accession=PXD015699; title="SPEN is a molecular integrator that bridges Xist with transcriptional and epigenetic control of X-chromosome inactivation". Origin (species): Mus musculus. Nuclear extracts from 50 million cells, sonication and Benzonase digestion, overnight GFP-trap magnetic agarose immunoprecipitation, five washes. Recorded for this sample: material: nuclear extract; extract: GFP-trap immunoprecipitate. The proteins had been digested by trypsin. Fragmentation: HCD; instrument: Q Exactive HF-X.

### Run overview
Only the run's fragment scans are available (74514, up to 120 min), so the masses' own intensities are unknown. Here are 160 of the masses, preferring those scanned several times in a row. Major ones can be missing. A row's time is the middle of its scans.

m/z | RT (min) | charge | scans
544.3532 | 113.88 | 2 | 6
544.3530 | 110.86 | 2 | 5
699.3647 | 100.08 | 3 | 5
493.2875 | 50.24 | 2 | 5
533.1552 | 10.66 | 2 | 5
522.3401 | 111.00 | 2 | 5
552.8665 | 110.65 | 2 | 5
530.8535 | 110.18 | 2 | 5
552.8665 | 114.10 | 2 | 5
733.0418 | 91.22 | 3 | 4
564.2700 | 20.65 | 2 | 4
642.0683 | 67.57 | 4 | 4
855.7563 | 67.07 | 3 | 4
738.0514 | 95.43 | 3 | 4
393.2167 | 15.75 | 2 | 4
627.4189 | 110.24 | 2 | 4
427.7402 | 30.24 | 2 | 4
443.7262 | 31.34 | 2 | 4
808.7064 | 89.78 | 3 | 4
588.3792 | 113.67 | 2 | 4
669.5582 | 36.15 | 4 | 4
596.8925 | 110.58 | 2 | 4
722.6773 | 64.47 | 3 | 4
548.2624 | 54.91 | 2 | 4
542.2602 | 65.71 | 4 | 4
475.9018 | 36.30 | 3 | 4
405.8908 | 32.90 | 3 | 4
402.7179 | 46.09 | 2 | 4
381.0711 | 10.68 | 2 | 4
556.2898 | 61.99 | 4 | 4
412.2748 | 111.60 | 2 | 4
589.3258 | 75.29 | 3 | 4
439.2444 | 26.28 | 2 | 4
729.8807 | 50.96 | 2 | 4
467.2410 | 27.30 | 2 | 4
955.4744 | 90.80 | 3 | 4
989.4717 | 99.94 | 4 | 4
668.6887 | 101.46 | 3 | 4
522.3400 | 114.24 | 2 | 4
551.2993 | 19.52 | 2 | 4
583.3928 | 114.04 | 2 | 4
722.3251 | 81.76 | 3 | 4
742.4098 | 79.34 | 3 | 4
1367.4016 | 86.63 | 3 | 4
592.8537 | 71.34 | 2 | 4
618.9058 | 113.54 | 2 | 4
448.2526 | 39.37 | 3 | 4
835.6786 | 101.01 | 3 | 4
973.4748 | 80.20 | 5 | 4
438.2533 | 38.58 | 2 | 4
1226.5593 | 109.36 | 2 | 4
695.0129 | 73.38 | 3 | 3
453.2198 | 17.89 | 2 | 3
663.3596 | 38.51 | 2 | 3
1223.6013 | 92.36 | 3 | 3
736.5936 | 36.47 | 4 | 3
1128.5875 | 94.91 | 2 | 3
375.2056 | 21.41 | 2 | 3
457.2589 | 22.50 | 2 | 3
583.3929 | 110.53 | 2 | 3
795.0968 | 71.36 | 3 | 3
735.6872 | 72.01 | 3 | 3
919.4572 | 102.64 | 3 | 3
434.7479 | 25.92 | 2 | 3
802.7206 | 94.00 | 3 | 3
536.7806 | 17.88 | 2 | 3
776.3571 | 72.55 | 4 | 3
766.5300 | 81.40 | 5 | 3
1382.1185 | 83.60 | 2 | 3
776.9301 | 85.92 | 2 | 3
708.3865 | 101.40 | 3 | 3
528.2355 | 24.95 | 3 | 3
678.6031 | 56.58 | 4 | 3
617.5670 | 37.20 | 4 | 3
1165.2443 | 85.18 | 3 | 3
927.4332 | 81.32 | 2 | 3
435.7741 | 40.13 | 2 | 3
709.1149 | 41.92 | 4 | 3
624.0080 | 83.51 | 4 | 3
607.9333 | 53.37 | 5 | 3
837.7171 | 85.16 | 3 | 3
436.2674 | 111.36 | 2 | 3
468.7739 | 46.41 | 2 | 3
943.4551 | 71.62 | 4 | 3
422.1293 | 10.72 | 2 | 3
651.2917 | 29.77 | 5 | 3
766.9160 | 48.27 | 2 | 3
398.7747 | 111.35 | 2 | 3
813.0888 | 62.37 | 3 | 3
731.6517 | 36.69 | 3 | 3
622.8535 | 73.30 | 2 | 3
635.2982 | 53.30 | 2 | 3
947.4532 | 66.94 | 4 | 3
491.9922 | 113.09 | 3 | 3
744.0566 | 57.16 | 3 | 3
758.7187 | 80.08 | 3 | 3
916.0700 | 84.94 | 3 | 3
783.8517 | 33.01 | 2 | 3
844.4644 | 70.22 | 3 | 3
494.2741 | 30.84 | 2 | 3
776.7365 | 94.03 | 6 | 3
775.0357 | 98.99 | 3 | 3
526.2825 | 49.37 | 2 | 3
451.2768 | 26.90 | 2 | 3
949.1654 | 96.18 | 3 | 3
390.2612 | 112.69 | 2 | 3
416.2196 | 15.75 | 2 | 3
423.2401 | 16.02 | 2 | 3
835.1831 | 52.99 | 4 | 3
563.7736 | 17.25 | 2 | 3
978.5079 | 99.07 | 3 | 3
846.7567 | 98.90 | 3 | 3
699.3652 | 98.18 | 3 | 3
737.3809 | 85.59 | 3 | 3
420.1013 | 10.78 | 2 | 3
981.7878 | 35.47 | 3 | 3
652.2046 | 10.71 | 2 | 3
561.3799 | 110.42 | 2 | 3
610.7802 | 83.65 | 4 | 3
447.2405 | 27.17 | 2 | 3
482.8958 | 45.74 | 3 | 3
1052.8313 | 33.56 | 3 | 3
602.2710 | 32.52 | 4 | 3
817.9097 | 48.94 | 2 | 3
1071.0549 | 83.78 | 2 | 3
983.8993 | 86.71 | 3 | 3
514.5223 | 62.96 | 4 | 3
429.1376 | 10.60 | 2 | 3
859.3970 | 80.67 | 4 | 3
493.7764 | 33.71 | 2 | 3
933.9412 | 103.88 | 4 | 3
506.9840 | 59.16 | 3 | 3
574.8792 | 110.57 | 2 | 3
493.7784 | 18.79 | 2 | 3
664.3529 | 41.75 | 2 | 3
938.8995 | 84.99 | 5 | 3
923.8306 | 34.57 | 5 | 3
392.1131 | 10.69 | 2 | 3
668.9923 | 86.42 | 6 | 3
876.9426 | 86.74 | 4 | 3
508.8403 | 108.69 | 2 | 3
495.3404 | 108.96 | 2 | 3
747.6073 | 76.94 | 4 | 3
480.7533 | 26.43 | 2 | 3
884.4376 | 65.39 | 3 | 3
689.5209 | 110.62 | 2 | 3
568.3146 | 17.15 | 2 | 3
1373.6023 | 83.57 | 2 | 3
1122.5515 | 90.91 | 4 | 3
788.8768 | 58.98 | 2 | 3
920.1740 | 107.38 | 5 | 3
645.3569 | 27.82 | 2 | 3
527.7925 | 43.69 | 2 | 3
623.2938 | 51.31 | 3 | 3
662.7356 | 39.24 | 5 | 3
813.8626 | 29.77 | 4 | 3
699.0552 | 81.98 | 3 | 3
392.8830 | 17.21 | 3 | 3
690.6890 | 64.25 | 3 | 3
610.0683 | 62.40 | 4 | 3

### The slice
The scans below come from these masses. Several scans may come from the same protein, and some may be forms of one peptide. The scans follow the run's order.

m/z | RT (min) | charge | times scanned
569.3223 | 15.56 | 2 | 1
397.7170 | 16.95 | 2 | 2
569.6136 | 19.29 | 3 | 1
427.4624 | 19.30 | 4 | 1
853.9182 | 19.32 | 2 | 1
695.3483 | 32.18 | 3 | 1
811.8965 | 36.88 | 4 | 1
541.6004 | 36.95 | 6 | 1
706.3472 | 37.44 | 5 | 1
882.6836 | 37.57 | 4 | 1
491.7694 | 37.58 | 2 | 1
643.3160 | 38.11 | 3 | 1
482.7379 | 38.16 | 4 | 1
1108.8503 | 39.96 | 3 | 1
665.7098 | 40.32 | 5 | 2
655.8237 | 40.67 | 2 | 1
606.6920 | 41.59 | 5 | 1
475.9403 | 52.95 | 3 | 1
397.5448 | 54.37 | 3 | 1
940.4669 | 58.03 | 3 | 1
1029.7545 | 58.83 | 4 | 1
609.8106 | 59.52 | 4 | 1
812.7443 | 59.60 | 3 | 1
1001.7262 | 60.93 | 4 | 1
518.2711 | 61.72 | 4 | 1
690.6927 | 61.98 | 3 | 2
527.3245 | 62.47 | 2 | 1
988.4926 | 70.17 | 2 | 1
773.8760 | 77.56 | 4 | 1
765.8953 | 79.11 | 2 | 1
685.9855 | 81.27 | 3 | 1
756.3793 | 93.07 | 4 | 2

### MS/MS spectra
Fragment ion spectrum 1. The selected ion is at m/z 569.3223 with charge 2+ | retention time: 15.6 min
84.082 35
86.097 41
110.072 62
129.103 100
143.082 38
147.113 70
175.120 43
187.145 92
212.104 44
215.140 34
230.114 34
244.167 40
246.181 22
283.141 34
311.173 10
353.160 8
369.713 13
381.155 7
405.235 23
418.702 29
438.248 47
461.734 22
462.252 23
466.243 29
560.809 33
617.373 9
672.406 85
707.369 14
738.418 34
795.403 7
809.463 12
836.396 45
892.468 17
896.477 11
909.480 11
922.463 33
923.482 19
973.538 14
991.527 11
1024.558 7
Fragment matches:
mz,ion
84.082,imm(K-NH3)
86.097,imm(L/I)
110.072,imm(H)
129.103,y1-H2O+
147.113,y1+
187.145,a2+
215.140,b2+
246.181,y2+
311.173,b3-H2O+
353.160,int(TNH)
405.235,y7++
438.248,a4+
462.252,y8++
466.243,b4+
560.809,parent-NH3++
672.406,y6+
809.463,y7+
892.468,b8+
973.538,b9-H2O+
991.527,b9+
1024.558,y9+
Peptide candidates:
- ITNHPSNKVK | 0.99

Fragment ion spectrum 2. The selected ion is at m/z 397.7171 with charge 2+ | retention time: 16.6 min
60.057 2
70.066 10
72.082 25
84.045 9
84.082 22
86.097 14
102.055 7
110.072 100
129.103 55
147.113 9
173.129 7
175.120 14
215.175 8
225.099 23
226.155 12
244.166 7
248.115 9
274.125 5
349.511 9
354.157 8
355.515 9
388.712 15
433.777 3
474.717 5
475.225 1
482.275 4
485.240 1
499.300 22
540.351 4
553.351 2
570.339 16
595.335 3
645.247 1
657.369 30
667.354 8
Fragment matches:
mz,ion
70.066,imm(P)
72.082,imm(V)
110.072,imm(H)
175.120,y1+
225.099,b2+
388.712,parent-H2O++
482.275,y5-NH3+
499.300,y5+
570.339,y6+
657.369,y7+
Peptide candidates:
- HSAPGVAR | 0.98

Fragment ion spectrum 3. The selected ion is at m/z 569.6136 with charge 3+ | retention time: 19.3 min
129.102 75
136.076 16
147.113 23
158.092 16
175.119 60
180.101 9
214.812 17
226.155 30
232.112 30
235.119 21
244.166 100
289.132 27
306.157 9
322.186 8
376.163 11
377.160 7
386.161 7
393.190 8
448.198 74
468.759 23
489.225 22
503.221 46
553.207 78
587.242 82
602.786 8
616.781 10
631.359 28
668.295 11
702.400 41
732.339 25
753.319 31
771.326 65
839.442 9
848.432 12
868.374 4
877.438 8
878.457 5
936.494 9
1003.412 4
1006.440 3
Fragment matches:
mz,ion
129.102,y1-H2O+
147.113,y1+
226.155,y2-H2O+
232.112,int(CK)
235.119,int(PH)
244.166,y2+
306.157,int(PHA)
377.160,b7-H2O++
386.161,b7++
393.190,int(SPHA)
468.759,y9++
503.221,b9++
587.242,b5+
616.781,b12++
631.359,y6+
668.295,b13++
702.400,y7+
732.339,b14++
753.319,b7-H2O+
771.326,b7+
839.442,y8+
868.374,b8+
936.494,y9+
Peptide candidates:
- RDEGEPSPHAGVCKPK | 0.99

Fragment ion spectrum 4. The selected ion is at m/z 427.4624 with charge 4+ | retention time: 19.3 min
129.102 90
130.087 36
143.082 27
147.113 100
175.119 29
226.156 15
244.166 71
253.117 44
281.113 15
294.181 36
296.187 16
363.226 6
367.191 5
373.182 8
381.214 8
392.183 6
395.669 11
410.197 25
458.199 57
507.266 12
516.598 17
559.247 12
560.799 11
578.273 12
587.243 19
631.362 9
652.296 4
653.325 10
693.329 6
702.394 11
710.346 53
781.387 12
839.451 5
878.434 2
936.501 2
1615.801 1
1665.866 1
Same neutral mass as scan 3, at another charge and at about the same time. The peaks in common include scan 3's b5+, y1+, y2+, y6+, y7+, y8+ and y9+.
Fragment matches:
mz,ion
129.102,y1-H2O+
130.087,y1-NH3+
147.113,y1+
226.156,y2-H2O+
244.166,y2+
373.182,a3+
458.199,b4+
559.247,a5+
560.799,y11++
587.243,b5+
631.362,y6+
702.394,y7+
839.451,y8+
936.501,y9+
Peptide candidates:
- RDEGEPSPHAGVCKPK | 0.99

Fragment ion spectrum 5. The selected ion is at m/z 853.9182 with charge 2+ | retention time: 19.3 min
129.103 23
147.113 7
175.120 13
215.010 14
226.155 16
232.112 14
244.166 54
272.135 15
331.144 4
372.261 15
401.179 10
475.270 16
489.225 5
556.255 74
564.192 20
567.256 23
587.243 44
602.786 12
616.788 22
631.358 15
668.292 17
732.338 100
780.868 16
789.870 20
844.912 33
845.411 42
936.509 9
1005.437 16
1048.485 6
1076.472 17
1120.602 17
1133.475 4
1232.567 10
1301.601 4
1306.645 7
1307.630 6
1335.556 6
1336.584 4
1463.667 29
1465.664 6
The same neutral mass as scan 4, at another charge and at about the same time. Shared peaks include that scan's b5+, y1+, y2+, y6+ and y9+.
Fragment matches:
mz,ion
129.103,y1-H2O+
147.113,y1+
226.155,y2-H2O+
232.112,int(CK)
244.166,y2+
272.135,b2+
331.144,int(AGVC)
372.261,y3+
401.179,b3+
475.270,y4+
567.256,b11++
587.243,b5+
616.788,b12++
631.358,y6+
668.292,b13++
732.338,b14++
780.868,b15++
844.912,parent-H2O++
845.411,parent-NH3++
936.509,y9+
1005.437,b9+
1048.485,a10+
1076.472,b10+
1120.602,y11+
1232.567,b12+
1306.645,y13+
1335.556,b13+
1463.667,b14+
Peptide candidates:
- RDEGEPSPHAGVCKPK | 0.99

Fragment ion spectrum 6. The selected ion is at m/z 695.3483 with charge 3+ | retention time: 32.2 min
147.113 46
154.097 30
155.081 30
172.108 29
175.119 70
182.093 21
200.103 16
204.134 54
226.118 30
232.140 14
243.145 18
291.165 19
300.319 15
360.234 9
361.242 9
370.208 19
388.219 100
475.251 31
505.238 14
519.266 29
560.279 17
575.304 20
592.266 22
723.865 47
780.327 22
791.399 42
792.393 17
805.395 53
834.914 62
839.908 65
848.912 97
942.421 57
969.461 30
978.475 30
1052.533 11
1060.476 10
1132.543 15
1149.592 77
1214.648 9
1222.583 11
Fragment matches:
mz,ion
147.113,y1+
204.134,y2+
291.165,y3+
370.208,y4-H2O+
388.219,y4+
475.251,y5+
519.266,b10++
723.865,b13++
805.395,b14++
839.908,b15-H2O++
848.912,b15++
969.461,b18++
Peptide candidates:
- RSGLSAGHRDVFYYSPSGK | 0.90

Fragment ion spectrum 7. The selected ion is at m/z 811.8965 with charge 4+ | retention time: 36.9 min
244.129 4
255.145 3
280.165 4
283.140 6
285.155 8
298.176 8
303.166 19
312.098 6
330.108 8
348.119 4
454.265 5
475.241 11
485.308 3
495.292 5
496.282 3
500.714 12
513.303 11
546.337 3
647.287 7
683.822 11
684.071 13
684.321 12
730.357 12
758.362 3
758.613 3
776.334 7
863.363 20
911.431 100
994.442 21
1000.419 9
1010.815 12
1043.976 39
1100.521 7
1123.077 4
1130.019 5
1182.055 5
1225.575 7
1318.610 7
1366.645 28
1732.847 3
Fragment matches:
mz,ion
280.165,int(SPI-H2O)
283.140,int(PGQ)
285.155,b3-H2O+
298.176,int(SPI)
303.166,b3+
475.241,y3+
485.308,a5+
495.292,b5-H2O+
496.282,b5-NH3+
500.714,y8++
513.303,b5+
647.287,y5+
776.334,y6+
863.363,y7+
911.431,y25+++
1000.419,y8+
1043.976,y19++
1100.521,y20++
1123.077,b22++
1182.055,y21++
1225.575,y22++
1366.645,y25++
Peptide candidates:
- SKSPIPGQSYLGTERPSSVSSVHSEGDYHR | 0.90

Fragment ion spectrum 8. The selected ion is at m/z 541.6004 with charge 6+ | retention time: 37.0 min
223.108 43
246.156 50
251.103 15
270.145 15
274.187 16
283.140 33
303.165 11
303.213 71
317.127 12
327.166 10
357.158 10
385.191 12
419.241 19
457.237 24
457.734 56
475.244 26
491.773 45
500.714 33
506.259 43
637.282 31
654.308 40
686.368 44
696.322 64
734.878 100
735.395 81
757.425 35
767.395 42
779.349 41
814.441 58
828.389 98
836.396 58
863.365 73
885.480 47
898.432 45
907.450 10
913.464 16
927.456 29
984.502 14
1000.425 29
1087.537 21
Same neutral mass as scan 7, at another charge and at about the same time. The peaks in common include that scan's b3+, y3+, y7+, y8+ and y8++.
Fragment matches:
mz,ion
303.165,b3+
475.244,y3+
500.714,y8++
637.282,y11++
696.322,y19+++
863.365,y7+
1000.425,y8+
Peptide candidates:
- SKSPIPGQSYLGTERPSSVSSVHSEGDYHR | 0.60

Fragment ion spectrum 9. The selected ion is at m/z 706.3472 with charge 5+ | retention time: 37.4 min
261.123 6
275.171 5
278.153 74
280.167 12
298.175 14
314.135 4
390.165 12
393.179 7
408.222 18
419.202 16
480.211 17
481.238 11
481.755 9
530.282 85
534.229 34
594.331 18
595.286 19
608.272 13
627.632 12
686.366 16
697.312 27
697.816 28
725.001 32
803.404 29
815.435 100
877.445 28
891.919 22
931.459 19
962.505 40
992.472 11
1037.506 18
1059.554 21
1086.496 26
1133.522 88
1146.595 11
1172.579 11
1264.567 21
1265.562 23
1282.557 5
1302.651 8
Fragment matches:
mz,ion
280.167,int(IPS-H2O)
298.175,int(IPS)
314.135,int(PSE)
390.165,int(EPY)
481.755,y9++
530.282,y10++
686.366,b13-H3PO4++
891.919,b16++
962.505,y9+
1037.506,b19-H3PO4++
1059.554,y10+
1086.496,b19++
1146.595,y11+
Peptide candidates:
- GSRPGKS(ph)PERSHIPSEPYEPISPPQGPAVHEK | 0.30
- GS(ph)RPGKSPERSHIPSEPYEPISPPQGPAVHEK | 0.10
- GSRPGKSPERS(ph)HIPSEPYEPISPPQGPAVHEK | 0.05

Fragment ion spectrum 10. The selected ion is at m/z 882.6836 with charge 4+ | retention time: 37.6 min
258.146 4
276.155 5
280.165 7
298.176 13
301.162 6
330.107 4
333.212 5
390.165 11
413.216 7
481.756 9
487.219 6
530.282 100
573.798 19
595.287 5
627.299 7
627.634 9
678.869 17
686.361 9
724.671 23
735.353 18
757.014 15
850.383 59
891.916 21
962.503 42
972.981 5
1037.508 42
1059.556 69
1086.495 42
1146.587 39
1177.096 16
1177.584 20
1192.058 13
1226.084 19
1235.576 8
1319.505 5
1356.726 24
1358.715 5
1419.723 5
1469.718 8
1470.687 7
Fragment matches:
mz,ion
258.146,y2-H2O+
276.155,y2+
280.165,int(IPS-H2O)
298.176,int(IPS)
301.162,b3+
390.165,int(EPY)
413.216,y3+
481.756,y9++
487.219,int(PYEP)
530.282,y10++
573.798,y11++
627.299,b17+++
627.634,b17+++ 13C
678.869,y13++
686.361,b13-H3PO4++
724.671,b19+++
735.353,b13++
757.014,b20+++
891.916,b16++
962.503,y9+
972.981,b18-H3PO4++
1037.508,b19-H3PO4++
1059.556,y10+
1086.495,b19++
1146.587,y11+
1226.084,b22-H2O++
1356.726,y13+
Peptide candidates:
- GSRPGKS(ph)PERSHIPSEPYEPISPPQGPAVHEK | 0.60
- GSRPGKSPERS(ph)HIPSEPYEPISPPQGPAVHEK | 0.15

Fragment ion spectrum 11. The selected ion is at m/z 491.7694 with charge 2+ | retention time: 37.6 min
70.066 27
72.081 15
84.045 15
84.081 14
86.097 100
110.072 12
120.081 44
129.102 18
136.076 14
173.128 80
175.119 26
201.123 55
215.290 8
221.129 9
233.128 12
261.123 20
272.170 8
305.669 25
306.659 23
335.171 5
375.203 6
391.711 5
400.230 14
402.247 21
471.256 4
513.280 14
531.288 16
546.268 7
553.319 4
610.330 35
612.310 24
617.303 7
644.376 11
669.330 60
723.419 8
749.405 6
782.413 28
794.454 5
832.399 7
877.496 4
Fragment matches:
mz,ion
70.066,imm(P)
84.045,imm(Q-NH3)
86.097,imm(L/I)
173.128,a2+
175.119,y1+
201.123,b2+
272.170,y2+
306.659,y5++
335.171,y6++
391.711,y7++
400.230,y3+
612.310,y5+
669.330,y6+
782.413,y7+
877.496,y8-H2O+
Peptide candidates:
- SLLGPDQPR | 0.99
Likely interfering peptide: M(ox)RLEASQLEGVAR (3+), giving y4+ 402.247, y5+ 531.288, b4+ 546.268, b5+ 617.303, y6+ 644.376, b7+ 832.399

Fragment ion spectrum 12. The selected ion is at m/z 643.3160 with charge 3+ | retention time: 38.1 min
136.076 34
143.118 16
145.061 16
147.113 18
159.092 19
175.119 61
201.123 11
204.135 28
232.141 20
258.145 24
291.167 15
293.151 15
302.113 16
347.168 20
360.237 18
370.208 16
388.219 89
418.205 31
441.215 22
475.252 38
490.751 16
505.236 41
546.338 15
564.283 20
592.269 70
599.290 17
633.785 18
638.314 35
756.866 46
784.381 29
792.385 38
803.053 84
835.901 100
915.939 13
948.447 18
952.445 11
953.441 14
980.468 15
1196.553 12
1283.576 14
Relative to scan 6, the neutral mass is about 156.10 Da lighter. The peaks in common include scan 6's y1+, y2+, y3+, y4+ and y5+. Moved by the same mass, divided by the ion's charge: scan 6's b10++ to 441.215 (b9++ here).
Fragment matches:
mz,ion
136.076,imm(Y)
145.061,b2+
147.113,y1+
201.123,int(LS)
204.135,y2+
258.145,b3+
291.167,y3+
370.208,y4-H2O+
388.219,y4+
441.215,b9++
475.252,y5+
490.751,b10++
564.283,b11++
638.314,y6+
756.866,y13++
792.385,y14++
835.901,y15++
948.447,y8+
Peptide candidates:
- SGLSAGHRDVFYYSPSGK | 0.99

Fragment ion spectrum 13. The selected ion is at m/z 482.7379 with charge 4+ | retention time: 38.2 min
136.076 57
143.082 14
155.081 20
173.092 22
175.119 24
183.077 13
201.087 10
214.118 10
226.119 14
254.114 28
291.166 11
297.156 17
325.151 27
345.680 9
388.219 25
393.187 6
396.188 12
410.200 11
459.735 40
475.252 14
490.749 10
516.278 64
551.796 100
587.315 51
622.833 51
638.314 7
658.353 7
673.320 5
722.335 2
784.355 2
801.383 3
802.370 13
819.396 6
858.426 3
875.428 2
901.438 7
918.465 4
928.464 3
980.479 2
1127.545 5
Same neutral mass as scan 12, in a different charge state and at about the same time. Shared peaks include that scan's b10++, y3+, y4+, y5+ and y6+.
Fragment matches:
mz,ion
136.076,imm(Y)
291.166,y3+
388.219,y4+
475.252,y5+
490.749,b10++
638.314,y6+
784.355,y7-NH3+
801.383,y7+
819.396,b15++
980.479,b10+
1127.545,b11+
Peptide candidates:
- SGLSAGHRDVFYYSPSGK | 0.90

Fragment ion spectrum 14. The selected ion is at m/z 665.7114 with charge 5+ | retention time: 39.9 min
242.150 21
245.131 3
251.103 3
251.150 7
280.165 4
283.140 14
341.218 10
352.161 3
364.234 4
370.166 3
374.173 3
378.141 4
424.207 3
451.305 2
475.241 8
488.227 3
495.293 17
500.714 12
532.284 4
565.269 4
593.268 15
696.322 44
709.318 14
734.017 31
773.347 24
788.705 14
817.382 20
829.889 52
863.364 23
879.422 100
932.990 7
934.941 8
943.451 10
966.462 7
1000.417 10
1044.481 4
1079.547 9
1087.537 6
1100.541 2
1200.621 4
Compared with scan 7, this peptide measures about 79.96 Da heavier. Shared peaks include scan 7's y3+, y7+, y8+ and y8++. Moved by the same mass: that scan's b5+ to 593.268.
Fragment matches:
mz,ion
283.140,int(PGQ)
374.173,b7++
378.141,int(S(ph)PI)
475.241,y3+
495.293,b5-H3PO4+
500.714,y8++
593.268,b5+
696.322,y19+++
734.017,y20+++
817.382,y22+++
863.364,y7+
1000.417,y8+
Peptide candidates:
- SKS(ph)PIPGQSYLGTERPSSVSSVHSEGDYHR | 0.70
- S(ph)KSPIPGQSYLGTERPSSVSSVHSEGDYHR | 0.15

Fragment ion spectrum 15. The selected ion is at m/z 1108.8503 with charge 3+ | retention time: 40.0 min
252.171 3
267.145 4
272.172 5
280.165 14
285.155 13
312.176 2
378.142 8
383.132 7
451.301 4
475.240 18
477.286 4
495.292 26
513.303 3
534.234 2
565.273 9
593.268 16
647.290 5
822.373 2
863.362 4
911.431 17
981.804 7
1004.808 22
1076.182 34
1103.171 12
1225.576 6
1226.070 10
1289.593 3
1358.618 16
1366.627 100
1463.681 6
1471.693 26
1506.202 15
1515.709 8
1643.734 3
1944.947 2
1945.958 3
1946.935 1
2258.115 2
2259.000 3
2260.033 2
Relative to scan 7, this peptide measures about 79.97 Da heavier. Recurring here: scan 7's y3+, y5+, y7+, y22++ and y25++. Moved by the same mass: scan 7's b3+ to 383.132, b5+ to 593.268.
Fragment matches:
mz,ion
285.155,b3-H3PO4+
312.176,y2+
378.142,int(S(ph)PI)
383.132,b3+
475.240,y3+
495.292,b5-H3PO4+
565.273,a5+
593.268,b5+
647.290,y5+
822.373,y15++
863.362,y7+
1076.182,parent-H3PO4+++
1103.171,parent-NH3+++
1225.576,y22++
1226.070,y22++ 13C
1289.593,y23++
1366.627,y25++
1471.693,y27++
1506.202,y28-H3PO4++
1643.734,y15+
Peptide candidates:
- SKS(ph)PIPGQSYLGTERPSSVSSVHSEGDYHR | 0.85

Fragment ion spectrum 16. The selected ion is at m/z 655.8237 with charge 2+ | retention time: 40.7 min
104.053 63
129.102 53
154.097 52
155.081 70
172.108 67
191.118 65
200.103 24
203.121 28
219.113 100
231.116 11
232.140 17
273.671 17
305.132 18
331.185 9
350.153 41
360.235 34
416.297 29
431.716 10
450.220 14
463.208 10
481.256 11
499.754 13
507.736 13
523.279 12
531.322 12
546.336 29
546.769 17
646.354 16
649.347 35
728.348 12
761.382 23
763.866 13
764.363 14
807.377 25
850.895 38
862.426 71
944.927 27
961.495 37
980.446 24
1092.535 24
Fragment matches:
mz,ion
104.053,imm(M)
129.102,y1-H2O+
191.118,a2+
203.121,int(MV-CO)
219.113,b2+
231.116,int(MV)
350.153,b3+
416.297,y3+
431.716,y7++
481.256,y8++
531.322,y4+
546.769,y9++
646.354,y5+
761.382,y6+
862.426,y7+
961.495,y8+
1092.535,y9+
Peptide candidates:
- AFMVTDDDIRK | 0.99

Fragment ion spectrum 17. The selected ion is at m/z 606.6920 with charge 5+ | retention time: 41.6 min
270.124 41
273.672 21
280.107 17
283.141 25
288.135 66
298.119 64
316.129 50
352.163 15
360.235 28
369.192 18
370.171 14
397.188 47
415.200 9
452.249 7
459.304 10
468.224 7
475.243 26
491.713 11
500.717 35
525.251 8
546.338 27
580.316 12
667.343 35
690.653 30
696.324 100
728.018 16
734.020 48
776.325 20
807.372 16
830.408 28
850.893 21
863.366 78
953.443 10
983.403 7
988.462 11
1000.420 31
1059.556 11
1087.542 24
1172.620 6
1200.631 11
Against scan 7, the neutral mass is about 215.13 Da lighter. Recurring here: scan 7's y3+, y7+, y8+ and y8++.
Fragment matches:
mz,ion
283.141,int(PGQ)
370.171,int(PGQS)
452.249,b5+
475.243,y3+
491.713,y8-H2O++
500.717,y8++
580.316,b6+
667.343,b7+
696.324,y19+++
734.020,y20+++
830.408,b8+
863.366,y7+
983.403,y8-NH3+
1000.420,y8+
Peptide candidates:
- SPIPGQSYLGTERPSSVSSVHSEGDYHR | 0.90

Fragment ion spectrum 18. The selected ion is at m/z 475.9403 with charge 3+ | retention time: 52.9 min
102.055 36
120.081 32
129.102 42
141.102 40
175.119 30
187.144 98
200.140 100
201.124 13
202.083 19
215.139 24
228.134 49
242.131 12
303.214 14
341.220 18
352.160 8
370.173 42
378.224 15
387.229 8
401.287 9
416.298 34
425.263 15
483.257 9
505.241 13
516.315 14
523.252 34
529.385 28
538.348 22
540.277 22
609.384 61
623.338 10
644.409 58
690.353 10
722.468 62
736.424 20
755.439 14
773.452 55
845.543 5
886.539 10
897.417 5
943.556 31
Fragment matches:
mz,ion
102.055,imm(E)
129.102,y1-H2O+
141.102,a2+
200.140,y3-NH3++
202.083,int(SN)
228.134,a3+
303.214,y2+
352.160,b4-H2O+
370.173,b4+
378.224,y6-H2O++
387.229,y6++
416.298,y3+
483.257,b5+
523.252,b6-NH3+
529.385,y4+
540.277,b6+
644.409,y5+
755.439,y6-H2O+
773.452,y6+
886.539,y7+
943.556,y8+
Peptide candidates:
- PASNLGLEDIIRK | 0.99

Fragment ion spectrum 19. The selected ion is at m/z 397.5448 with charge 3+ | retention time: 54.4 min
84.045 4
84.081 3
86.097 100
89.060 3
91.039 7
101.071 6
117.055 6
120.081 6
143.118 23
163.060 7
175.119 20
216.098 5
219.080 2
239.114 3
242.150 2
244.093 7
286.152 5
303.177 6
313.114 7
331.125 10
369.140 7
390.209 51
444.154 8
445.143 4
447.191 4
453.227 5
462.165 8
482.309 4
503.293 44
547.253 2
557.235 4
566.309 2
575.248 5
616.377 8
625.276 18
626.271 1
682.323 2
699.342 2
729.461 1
Fragment matches:
mz,ion
84.045,imm(Q-NH3)
86.097,imm(L/I)
101.071,a1+
175.119,y1+
216.098,a2+
219.080,int(SM)
244.093,b2+
286.152,y2-NH3+
303.177,y2+
313.114,b3-H2O+
331.125,b3+
390.209,y3+
444.154,b4-H2O+
445.143,b4-NH3+
447.191,int(DSML)
462.165,b4+
503.293,y4+
547.253,a5+
557.235,b5-H2O+
575.248,b5+
616.377,y5+
729.461,y6+
Peptide candidates:
- QDSMLLLSQR | 0.99

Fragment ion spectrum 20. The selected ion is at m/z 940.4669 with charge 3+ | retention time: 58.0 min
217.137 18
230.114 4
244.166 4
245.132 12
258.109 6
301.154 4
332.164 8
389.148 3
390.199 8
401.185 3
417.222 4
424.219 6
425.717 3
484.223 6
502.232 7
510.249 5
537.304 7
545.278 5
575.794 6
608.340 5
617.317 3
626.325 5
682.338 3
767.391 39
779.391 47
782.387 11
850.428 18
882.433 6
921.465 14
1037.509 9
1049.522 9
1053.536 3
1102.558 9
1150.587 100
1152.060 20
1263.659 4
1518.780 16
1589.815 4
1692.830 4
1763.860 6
Fragment matches:
mz,ion
217.137,a2+
230.114,int(TQ)
245.132,b2+
332.164,b3+
390.199,y6++
401.185,b4-H2O+
417.222,y3+
424.219,int(PPTQ)
425.717,y7++
502.232,b5-H2O+
537.304,int(PPTQI)
545.278,y4+
575.794,y10++
608.340,int(PPTQIA)
682.338,y5+
779.391,y6+
850.428,y7+
882.433,y17++
921.465,y8+
1049.522,y9+
1053.536,y20++
1263.659,y11+
1518.780,y14+
1589.815,y15+
1692.830,y16+
1763.860,y17+
Peptide candidates:
- MLSSTPPTQIACAPSAITQAAPHQQNR | 0.99

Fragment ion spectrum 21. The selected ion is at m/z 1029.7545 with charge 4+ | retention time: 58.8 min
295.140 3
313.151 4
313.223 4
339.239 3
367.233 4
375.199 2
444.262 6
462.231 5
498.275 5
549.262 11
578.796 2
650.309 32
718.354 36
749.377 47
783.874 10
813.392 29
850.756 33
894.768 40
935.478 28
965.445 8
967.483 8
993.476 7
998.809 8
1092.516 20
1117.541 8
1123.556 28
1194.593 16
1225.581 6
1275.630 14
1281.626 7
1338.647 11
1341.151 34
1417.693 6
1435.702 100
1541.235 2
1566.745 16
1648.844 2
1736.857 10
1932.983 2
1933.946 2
Fragment matches:
mz,ion
313.151,int(PGSA)
313.223,b3+
367.233,int(PVGI)
375.199,y3+
444.262,b4+
462.231,y4+
498.275,int(PVGIM)
549.262,y5+
650.309,y6+
718.354,y15++
749.377,y7+
783.874,y16++
850.756,b24+++
935.478,y9+
965.445,b9+
1092.516,b20++
1123.556,y11+
1194.593,y12+
1275.630,b24++
1281.626,y13+
1338.647,y14+
1341.151,b25++
1417.693,y15-H2O+
1435.702,y15+
1566.745,y16+
1736.857,y18+
1932.983,y20+
Peptide candidates:
- KALMGSFDDKVEDHGVVMSHPVGIMPGSASTSVVTSSEAR | 0.90

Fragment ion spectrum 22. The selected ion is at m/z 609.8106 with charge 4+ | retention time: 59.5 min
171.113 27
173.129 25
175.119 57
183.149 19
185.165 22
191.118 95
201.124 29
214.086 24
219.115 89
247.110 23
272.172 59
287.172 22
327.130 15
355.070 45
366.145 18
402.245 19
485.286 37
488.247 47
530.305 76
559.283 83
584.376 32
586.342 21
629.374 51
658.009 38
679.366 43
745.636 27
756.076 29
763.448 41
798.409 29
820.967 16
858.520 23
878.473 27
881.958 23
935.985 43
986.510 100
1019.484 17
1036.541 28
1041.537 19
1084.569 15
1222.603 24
Fragment matches:
mz,ion
173.129,int(VT-CO)
175.119,y1+
191.118,a2+
201.124,int(VT)
219.115,b2+
247.110,int(M(ox)V)
366.145,b3+
402.245,y3+
530.305,y4+
629.374,y5+
658.009,y16+++
763.448,y12++
820.967,y13++
878.473,y14++
935.985,y15++
986.510,y16++
Peptide candidates:
- AFM(ox)VTDDDIRKQEELVQQVR | 0.99

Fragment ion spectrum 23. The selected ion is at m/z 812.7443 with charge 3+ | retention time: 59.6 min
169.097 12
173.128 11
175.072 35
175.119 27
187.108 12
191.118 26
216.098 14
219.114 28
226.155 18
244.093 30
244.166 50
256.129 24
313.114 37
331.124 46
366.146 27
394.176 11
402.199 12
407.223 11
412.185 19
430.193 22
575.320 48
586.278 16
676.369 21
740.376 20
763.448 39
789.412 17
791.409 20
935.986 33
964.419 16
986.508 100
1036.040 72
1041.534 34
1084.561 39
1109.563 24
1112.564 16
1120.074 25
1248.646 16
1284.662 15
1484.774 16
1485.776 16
The same neutral mass as scan 22, in a different charge state and at about the same time. Shared peaks include that scan's b2+, b3+, y1+, y12++, y15++ and y16++.
Fragment matches:
mz,ion
175.119,y1+
191.118,a2+
219.114,b2+
366.146,b3+
763.448,y12++
791.409,parent-CH4SO+++
935.986,y15++
986.508,y16++
1036.040,y17++
1109.563,y18++
Peptide candidates:
- AFM(ox)VTDDDIRKQEELVQQVR | 0.90
Likely interfering peptide: SSSSVSSQGSLASSVSSHVSLTAADLHTPAYPK (4+), giving b2+ 175.072, y2+ 244.166, y5+ 575.320, y6+ 676.369, y9+ 1041.534, y12+ 1284.662, y14+ 1484.774

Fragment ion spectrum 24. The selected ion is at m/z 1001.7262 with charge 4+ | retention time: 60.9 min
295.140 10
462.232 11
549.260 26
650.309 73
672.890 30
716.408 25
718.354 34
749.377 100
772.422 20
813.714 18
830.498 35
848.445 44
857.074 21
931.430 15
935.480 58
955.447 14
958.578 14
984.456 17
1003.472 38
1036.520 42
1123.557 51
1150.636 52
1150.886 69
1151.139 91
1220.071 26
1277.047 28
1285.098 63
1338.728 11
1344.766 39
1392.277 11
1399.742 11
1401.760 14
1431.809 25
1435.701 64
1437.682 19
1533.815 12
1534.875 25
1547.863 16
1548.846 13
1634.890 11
Fragment matches:
mz,ion
462.232,y4+
549.260,y5+
650.309,y6+
718.354,y15++
749.377,y7+
848.445,y8+
857.074,b24+++
935.480,y9+
1036.520,y10+
1123.557,y11+
1285.098,b24++
1435.701,y15+
Peptide candidates:
- ALMGSFDDKVEDHGVVM(ox)SHPVGIMPGSASTSVVTSSEAR | 0.30
- ALM(ox)GSFDDKVEDHGVVMSHPVGIMPGSASTSVVTSSEAR | 0.15
- ALMGSFDDKVEDHGVVMSHPVGIM(ox)PGSASTSVVTSSEAR | 0.15

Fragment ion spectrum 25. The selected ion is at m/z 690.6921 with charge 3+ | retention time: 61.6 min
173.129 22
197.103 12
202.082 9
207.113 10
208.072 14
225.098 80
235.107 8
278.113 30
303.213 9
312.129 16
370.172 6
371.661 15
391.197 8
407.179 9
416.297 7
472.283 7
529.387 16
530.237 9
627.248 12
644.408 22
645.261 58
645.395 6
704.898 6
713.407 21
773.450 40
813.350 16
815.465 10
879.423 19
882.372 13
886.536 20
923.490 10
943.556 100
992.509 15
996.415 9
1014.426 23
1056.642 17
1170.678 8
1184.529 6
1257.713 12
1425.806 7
Relative to scan 18, this peptide measures about 644.26 Da heavier. Recurring here: that scan's y2+, y3+, y4+, y5+, y6+, y7+ and y8+. Moved by the same mass: scan 18's b4+ to 1014.426 (b10+ here), b6+ to 1184.529 (b12+ here).
Fragment matches:
mz,ion
197.103,a2+
202.082,int(SN)
207.113,int(SF-CO)
225.098,b2+
235.107,int(SF)
303.213,y2+
312.129,b3+
370.172,int(PASN)
371.661,b7++
407.179,b8++
416.297,y3+
472.283,y8++
529.387,y4+
530.237,b5+
627.248,b6-H2O+
644.408,y5+
645.261,b6+
704.898,y13-NH3++
713.407,y13++
773.450,y6+
813.350,b8+
882.372,b9-H2O+
886.536,y7+
923.490,y17++
943.556,y8+
996.415,b10-H2O+
1014.426,b10+
1056.642,y9+
1170.678,y10+
1184.529,b12+
1257.713,y11+
1425.806,y13+
Peptide candidates:
- SHSFADPASNLGLEDIIRK | 0.99

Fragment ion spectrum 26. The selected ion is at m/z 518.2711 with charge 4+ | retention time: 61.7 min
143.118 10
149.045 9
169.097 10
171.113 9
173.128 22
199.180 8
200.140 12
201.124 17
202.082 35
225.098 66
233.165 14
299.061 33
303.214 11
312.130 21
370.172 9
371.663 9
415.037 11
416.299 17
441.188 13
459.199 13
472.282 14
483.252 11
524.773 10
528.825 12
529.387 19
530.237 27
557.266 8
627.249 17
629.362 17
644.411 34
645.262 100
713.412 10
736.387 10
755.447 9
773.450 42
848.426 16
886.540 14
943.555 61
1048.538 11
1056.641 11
The same neutral mass as scan 25, in a different charge state and at about the same time. The peaks in common include scan 25's y4+, y5+, y6+, y7+, y8+, y8++, y9+ and y13++.
Fragment matches:
mz,ion
143.118,int(LG-CO)
169.097,int(PA)
171.113,int(LG)
200.140,y3-NH3++
202.082,int(SN)
225.098,b2+
303.214,y2+
312.130,b3+
370.172,int(PASN)
371.663,b7++
416.299,y3+
441.188,b4-H2O+
459.199,b4+
472.282,y8++
528.825,y9++
529.387,y4+
530.237,b5+
627.249,b6-H2O+
629.362,y11++
644.411,y5+
645.262,b6+
713.412,y13++
755.447,y6-H2O+
773.450,y6+
886.540,y7+
943.555,y8+
1056.641,y9+
Peptide candidates:
- SHSFADPASNLGLEDIIRK | 0.99

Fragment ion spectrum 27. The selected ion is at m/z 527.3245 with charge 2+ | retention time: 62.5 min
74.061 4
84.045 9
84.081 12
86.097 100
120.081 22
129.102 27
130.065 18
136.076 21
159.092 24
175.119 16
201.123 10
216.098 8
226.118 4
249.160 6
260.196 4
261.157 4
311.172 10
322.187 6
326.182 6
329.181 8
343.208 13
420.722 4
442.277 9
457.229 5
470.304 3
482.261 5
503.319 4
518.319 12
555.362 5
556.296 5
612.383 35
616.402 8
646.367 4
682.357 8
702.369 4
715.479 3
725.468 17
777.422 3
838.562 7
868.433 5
Fragment matches:
mz,ion
84.045,imm(Q-NH3)
86.097,imm(L/I)
175.119,y1+
201.123,int(SL)
216.098,b2+
311.172,b3-H2O+
326.182,y3-NH3+
329.181,b3+
343.208,y3+
442.277,y4+
482.261,b5-NH3+
518.319,parent-H2O++
555.362,y5+
725.468,y7+
Peptide candidates:
- QSLLGLVPAR | 0.99

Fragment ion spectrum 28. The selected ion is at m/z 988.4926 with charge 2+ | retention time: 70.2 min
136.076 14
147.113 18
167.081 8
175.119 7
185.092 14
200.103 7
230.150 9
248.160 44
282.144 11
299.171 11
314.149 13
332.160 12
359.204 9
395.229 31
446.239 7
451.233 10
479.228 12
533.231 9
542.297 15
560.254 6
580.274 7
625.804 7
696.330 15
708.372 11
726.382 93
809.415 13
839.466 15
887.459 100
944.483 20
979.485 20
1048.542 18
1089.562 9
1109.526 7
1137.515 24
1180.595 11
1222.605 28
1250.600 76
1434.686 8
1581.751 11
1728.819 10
Fragment matches:
mz,ion
136.076,imm(Y)
147.113,y1+
167.081,int(SP-H2O)
185.092,int(SP)
230.150,y2-H2O+
248.160,y2+
314.149,int(PSF-H2O)
332.160,int(PSF)
395.229,y3+
479.228,int(PSFF)
533.231,b5+
542.297,y4+
560.254,b11-H2O++
580.274,int(PSFFT)
625.804,b12++
708.372,y6-H2O+
726.382,y6+
839.466,y7+
887.459,y16++
979.485,parent-H2O++
1089.562,y9+
1109.526,a11+
1137.515,b11+
1222.605,a12+
1250.600,b12+
1434.686,b14+
1581.751,b15+
1728.819,b16+
Peptide candidates:
- SDSRSPGSISYLPSFFTK | 0.99

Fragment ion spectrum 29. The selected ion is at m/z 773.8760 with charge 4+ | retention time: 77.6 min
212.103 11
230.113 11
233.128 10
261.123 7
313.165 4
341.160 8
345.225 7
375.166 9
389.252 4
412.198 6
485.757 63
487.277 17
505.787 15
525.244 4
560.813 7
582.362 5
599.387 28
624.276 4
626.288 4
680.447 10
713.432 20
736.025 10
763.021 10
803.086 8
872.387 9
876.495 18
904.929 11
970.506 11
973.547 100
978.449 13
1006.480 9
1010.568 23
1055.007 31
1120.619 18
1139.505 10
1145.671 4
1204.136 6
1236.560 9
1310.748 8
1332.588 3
Fragment matches:
mz,ion
212.103,b2-H2O+
230.113,b2+
233.128,int(PY-CO)
261.123,int(PY)
341.160,int(PGW)
375.166,int(PYN)
389.252,y3+
412.198,int(PGWA)
487.277,y8++
560.813,y9++
582.362,y5-NH3+
599.387,y5+
624.276,b6-NH3+
713.432,y6+
872.387,b16++
876.495,y7+
973.547,y8+
1120.619,y9+
Peptide candidates:
- QTPGWAWEDRPSSTGSTQFPYNPLTIR | 0.90

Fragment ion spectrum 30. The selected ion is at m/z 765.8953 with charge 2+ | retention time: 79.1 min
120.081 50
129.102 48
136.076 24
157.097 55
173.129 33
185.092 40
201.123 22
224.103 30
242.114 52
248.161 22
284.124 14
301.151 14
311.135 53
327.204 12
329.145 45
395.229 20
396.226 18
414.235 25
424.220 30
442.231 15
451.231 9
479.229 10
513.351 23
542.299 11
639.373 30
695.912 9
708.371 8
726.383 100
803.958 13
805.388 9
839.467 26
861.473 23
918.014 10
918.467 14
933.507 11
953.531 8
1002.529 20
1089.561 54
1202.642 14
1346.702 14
Against scan 28, the neutral mass is about 445.19 Da lighter. The peaks in common include scan 28's y2+, y3+, y4+, y6+, y7+ and y9+.
Fragment matches:
mz,ion
120.081,imm(F)
129.102,y1-H2O+
136.076,imm(Y)
157.097,a2+
173.129,int(SI-CO)
185.092,b2+
201.123,int(SI)
224.103,b3-H2O+
242.114,b3+
248.161,y2+
301.151,a4+
311.135,b4-H2O+
329.145,b4+
395.229,y3+
414.235,a5+
424.220,b5-H2O+
442.231,b5+
479.229,int(PSFF)
542.299,y4+
708.371,y6-H2O+
726.383,y6+
839.467,y7+
1002.529,y8+
1089.561,y9+
1202.642,y10+
1346.702,y12+
Peptide candidates:
- SPGSISYLPSFFTK | 0.99

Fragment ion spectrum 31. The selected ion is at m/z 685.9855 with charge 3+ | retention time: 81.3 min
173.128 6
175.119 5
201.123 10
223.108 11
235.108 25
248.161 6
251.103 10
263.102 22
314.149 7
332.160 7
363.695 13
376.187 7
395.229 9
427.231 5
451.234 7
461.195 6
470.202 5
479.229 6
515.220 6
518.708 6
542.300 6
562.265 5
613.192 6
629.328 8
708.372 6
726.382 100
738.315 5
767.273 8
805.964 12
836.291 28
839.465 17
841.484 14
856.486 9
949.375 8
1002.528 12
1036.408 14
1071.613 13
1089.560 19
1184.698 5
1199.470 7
Against scan 28, this peptide measures about 79.96 Da heavier. Shared peaks include that scan's y2+, y3+, y4+, y6+, y7+ and y9+. Moved by the same mass: scan 28's b5+ to 613.192.
Fragment matches:
mz,ion
173.128,int(SI-CO)
201.123,int(SI)
223.108,int(SY-CO)
235.108,int(SF)
248.161,y2+
251.103,int(SY)
314.149,int(PSF-H2O)
332.160,int(PSF)
363.695,y6++
395.229,y3+
479.229,int(PSFF)
515.220,b5-H3PO4+
518.708,b10-H2O++
542.300,y4+
613.192,b5+
629.328,y5+
708.372,y6-H2O+
726.382,y6+
767.273,b7+
836.291,b8-H2O+
839.465,y7+
949.375,b9-H2O+
1002.528,y8+
1036.408,b10-H2O+
1089.560,y9+
1199.470,b11-H2O+
Peptide candidates:
- SDSRS(ph)PGSISYLPSFFTK | 0.60
- SDS(ph)RSPGSISYLPSFFTK | 0.20
- S(ph)DSRSPGSISYLPSFFTK | 0.15

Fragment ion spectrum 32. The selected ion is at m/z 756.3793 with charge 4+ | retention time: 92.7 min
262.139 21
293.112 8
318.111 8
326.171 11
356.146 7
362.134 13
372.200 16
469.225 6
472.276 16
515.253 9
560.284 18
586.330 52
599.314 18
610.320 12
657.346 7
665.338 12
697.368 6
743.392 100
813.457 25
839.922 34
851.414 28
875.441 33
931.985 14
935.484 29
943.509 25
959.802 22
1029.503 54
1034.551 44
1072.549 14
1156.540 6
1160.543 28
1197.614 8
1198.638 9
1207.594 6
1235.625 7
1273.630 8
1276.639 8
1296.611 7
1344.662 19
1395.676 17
Fragment matches:
mz,ion
262.139,y2+
318.111,int(MAD)
326.171,int(PLD)
472.276,y4+
515.253,b9++
560.284,y15+++
599.314,b5+
665.338,y18+++
839.922,y15++
875.441,y16++
931.985,y17++
1029.503,b9+
1160.543,b10+
1273.630,b11+
1344.662,b12+
Peptide candidates:
- RLEEALMADMLAHVEELARDGEAPLDK | 0.90

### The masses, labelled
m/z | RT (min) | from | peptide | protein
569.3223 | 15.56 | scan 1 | ITNHPSNKVK | Mbd3
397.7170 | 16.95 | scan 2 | HSAPGVAR | Fbrsl1
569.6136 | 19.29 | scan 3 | RDEGEPSPHAGVCKPK | Ncor1
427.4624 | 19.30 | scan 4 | RDEGEPSPHAGVCKPK | Ncor1
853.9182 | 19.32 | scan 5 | RDEGEPSPHAGVCKPK | Ncor1
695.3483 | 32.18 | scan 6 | RSGLSAGHRDVFYYSPSGK | Mbd3
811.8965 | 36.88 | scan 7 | SKSPIPGQSYLGTERPSSVSSVHSEGDYHR | Ncor1
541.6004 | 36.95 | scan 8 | SKSPIPGQSYLGTERPSSVSSVHSEGDYHR (uncertain) | Ncor1, if the peptide is right
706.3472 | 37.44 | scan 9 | GSRPGKS(ph)PERSHIPSEPYEPISPPQGPAVHEK (only a guess) | Ncor1, if the peptide is right
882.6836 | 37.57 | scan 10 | GSRPGKS(ph)PERSHIPSEPYEPISPPQGPAVHEK (uncertain) | Ncor1, if the peptide is right
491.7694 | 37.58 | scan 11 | SLLGPDQPR | Fbrsl1
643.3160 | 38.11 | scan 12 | SGLSAGHRDVFYYSPSGK | Mbd3
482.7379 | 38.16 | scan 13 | SGLSAGHRDVFYYSPSGK | Mbd3
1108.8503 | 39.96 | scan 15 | SKS(ph)PIPGQSYLGTERPSSVSSVHSEGDYHR | Ncor1
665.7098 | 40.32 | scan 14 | SKS(ph)PIPGQSYLGTERPSSVSSVHSEGDYHR (site uncertain) | Ncor1
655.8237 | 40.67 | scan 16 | AFMVTDDDIRK | Mbd3
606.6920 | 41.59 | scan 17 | SPIPGQSYLGTERPSSVSSVHSEGDYHR | Ncor1
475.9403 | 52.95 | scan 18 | PASNLGLEDIIRK | Ncor1
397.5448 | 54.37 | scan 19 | QDSMLLLSQR | Ncor1
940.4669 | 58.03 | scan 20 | MLSSTPPTQIACAPSAITQAAPHQQNR | Ncor1
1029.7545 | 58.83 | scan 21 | KALMGSFDDKVEDHGVVMSHPVGIMPGSASTSVVTSSEAR | Ncor1
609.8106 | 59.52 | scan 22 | AFM(ox)VTDDDIRKQEELVQQVR | Mbd3
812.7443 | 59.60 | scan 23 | AFM(ox)VTDDDIRKQEELVQQVR | Mbd3
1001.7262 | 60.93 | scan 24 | ALMGSFDDKVEDHGVVM(ox)SHPVGIMPGSASTSVVTSSEAR (only a guess) | Ncor1, if the peptide is right
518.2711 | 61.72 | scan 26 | SHSFADPASNLGLEDIIRK | Ncor1
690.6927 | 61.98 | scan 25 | SHSFADPASNLGLEDIIRK | Ncor1
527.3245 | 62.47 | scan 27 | QSLLGLVPAR | Fbrsl1
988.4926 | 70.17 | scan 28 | SDSRSPGSISYLPSFFTK | Ncor1
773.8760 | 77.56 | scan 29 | QTPGWAWEDRPSSTGSTQFPYNPLTIR | Ncor1
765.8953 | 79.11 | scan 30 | SPGSISYLPSFFTK | Ncor1
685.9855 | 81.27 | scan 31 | SDSRS(ph)PGSISYLPSFFTK (site uncertain) | Ncor1
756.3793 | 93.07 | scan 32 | RLEEALMADMLAHVEELARDGEAPLDK | Mbd3

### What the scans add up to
- Scans 1, 6, 12, 13, 16, 22, 23 and 32: 6 peptides of Methyl-CpG-binding domain protein 3 (Mbd3, Q9Z2D8). These scans cover residues 23-41, 115-124, 217-236 and 238-264 of its 285 residues.
- Scans 2, 11 and 27: 3 peptides of Fibrosin-like 1 (Fbrsl1, A0A571BFB2). These scans cover residues 363-371, 406-415 and 436-443 of its 452 residues.
- Scans 3, 4, 5, 7, 14, 15, 17, 18, 19, 20, 21, 25, 26, 28, 29, 30 and 31: 11 peptides of Nuclear receptor corepressor 1 (Ncor1, Q60974). These scans cover residues 2176-2185, 2194-2211, 2265-2338 and 2348-2431 of its 2453 residues. Scans 8, 9, 10 and 24 may belong here too.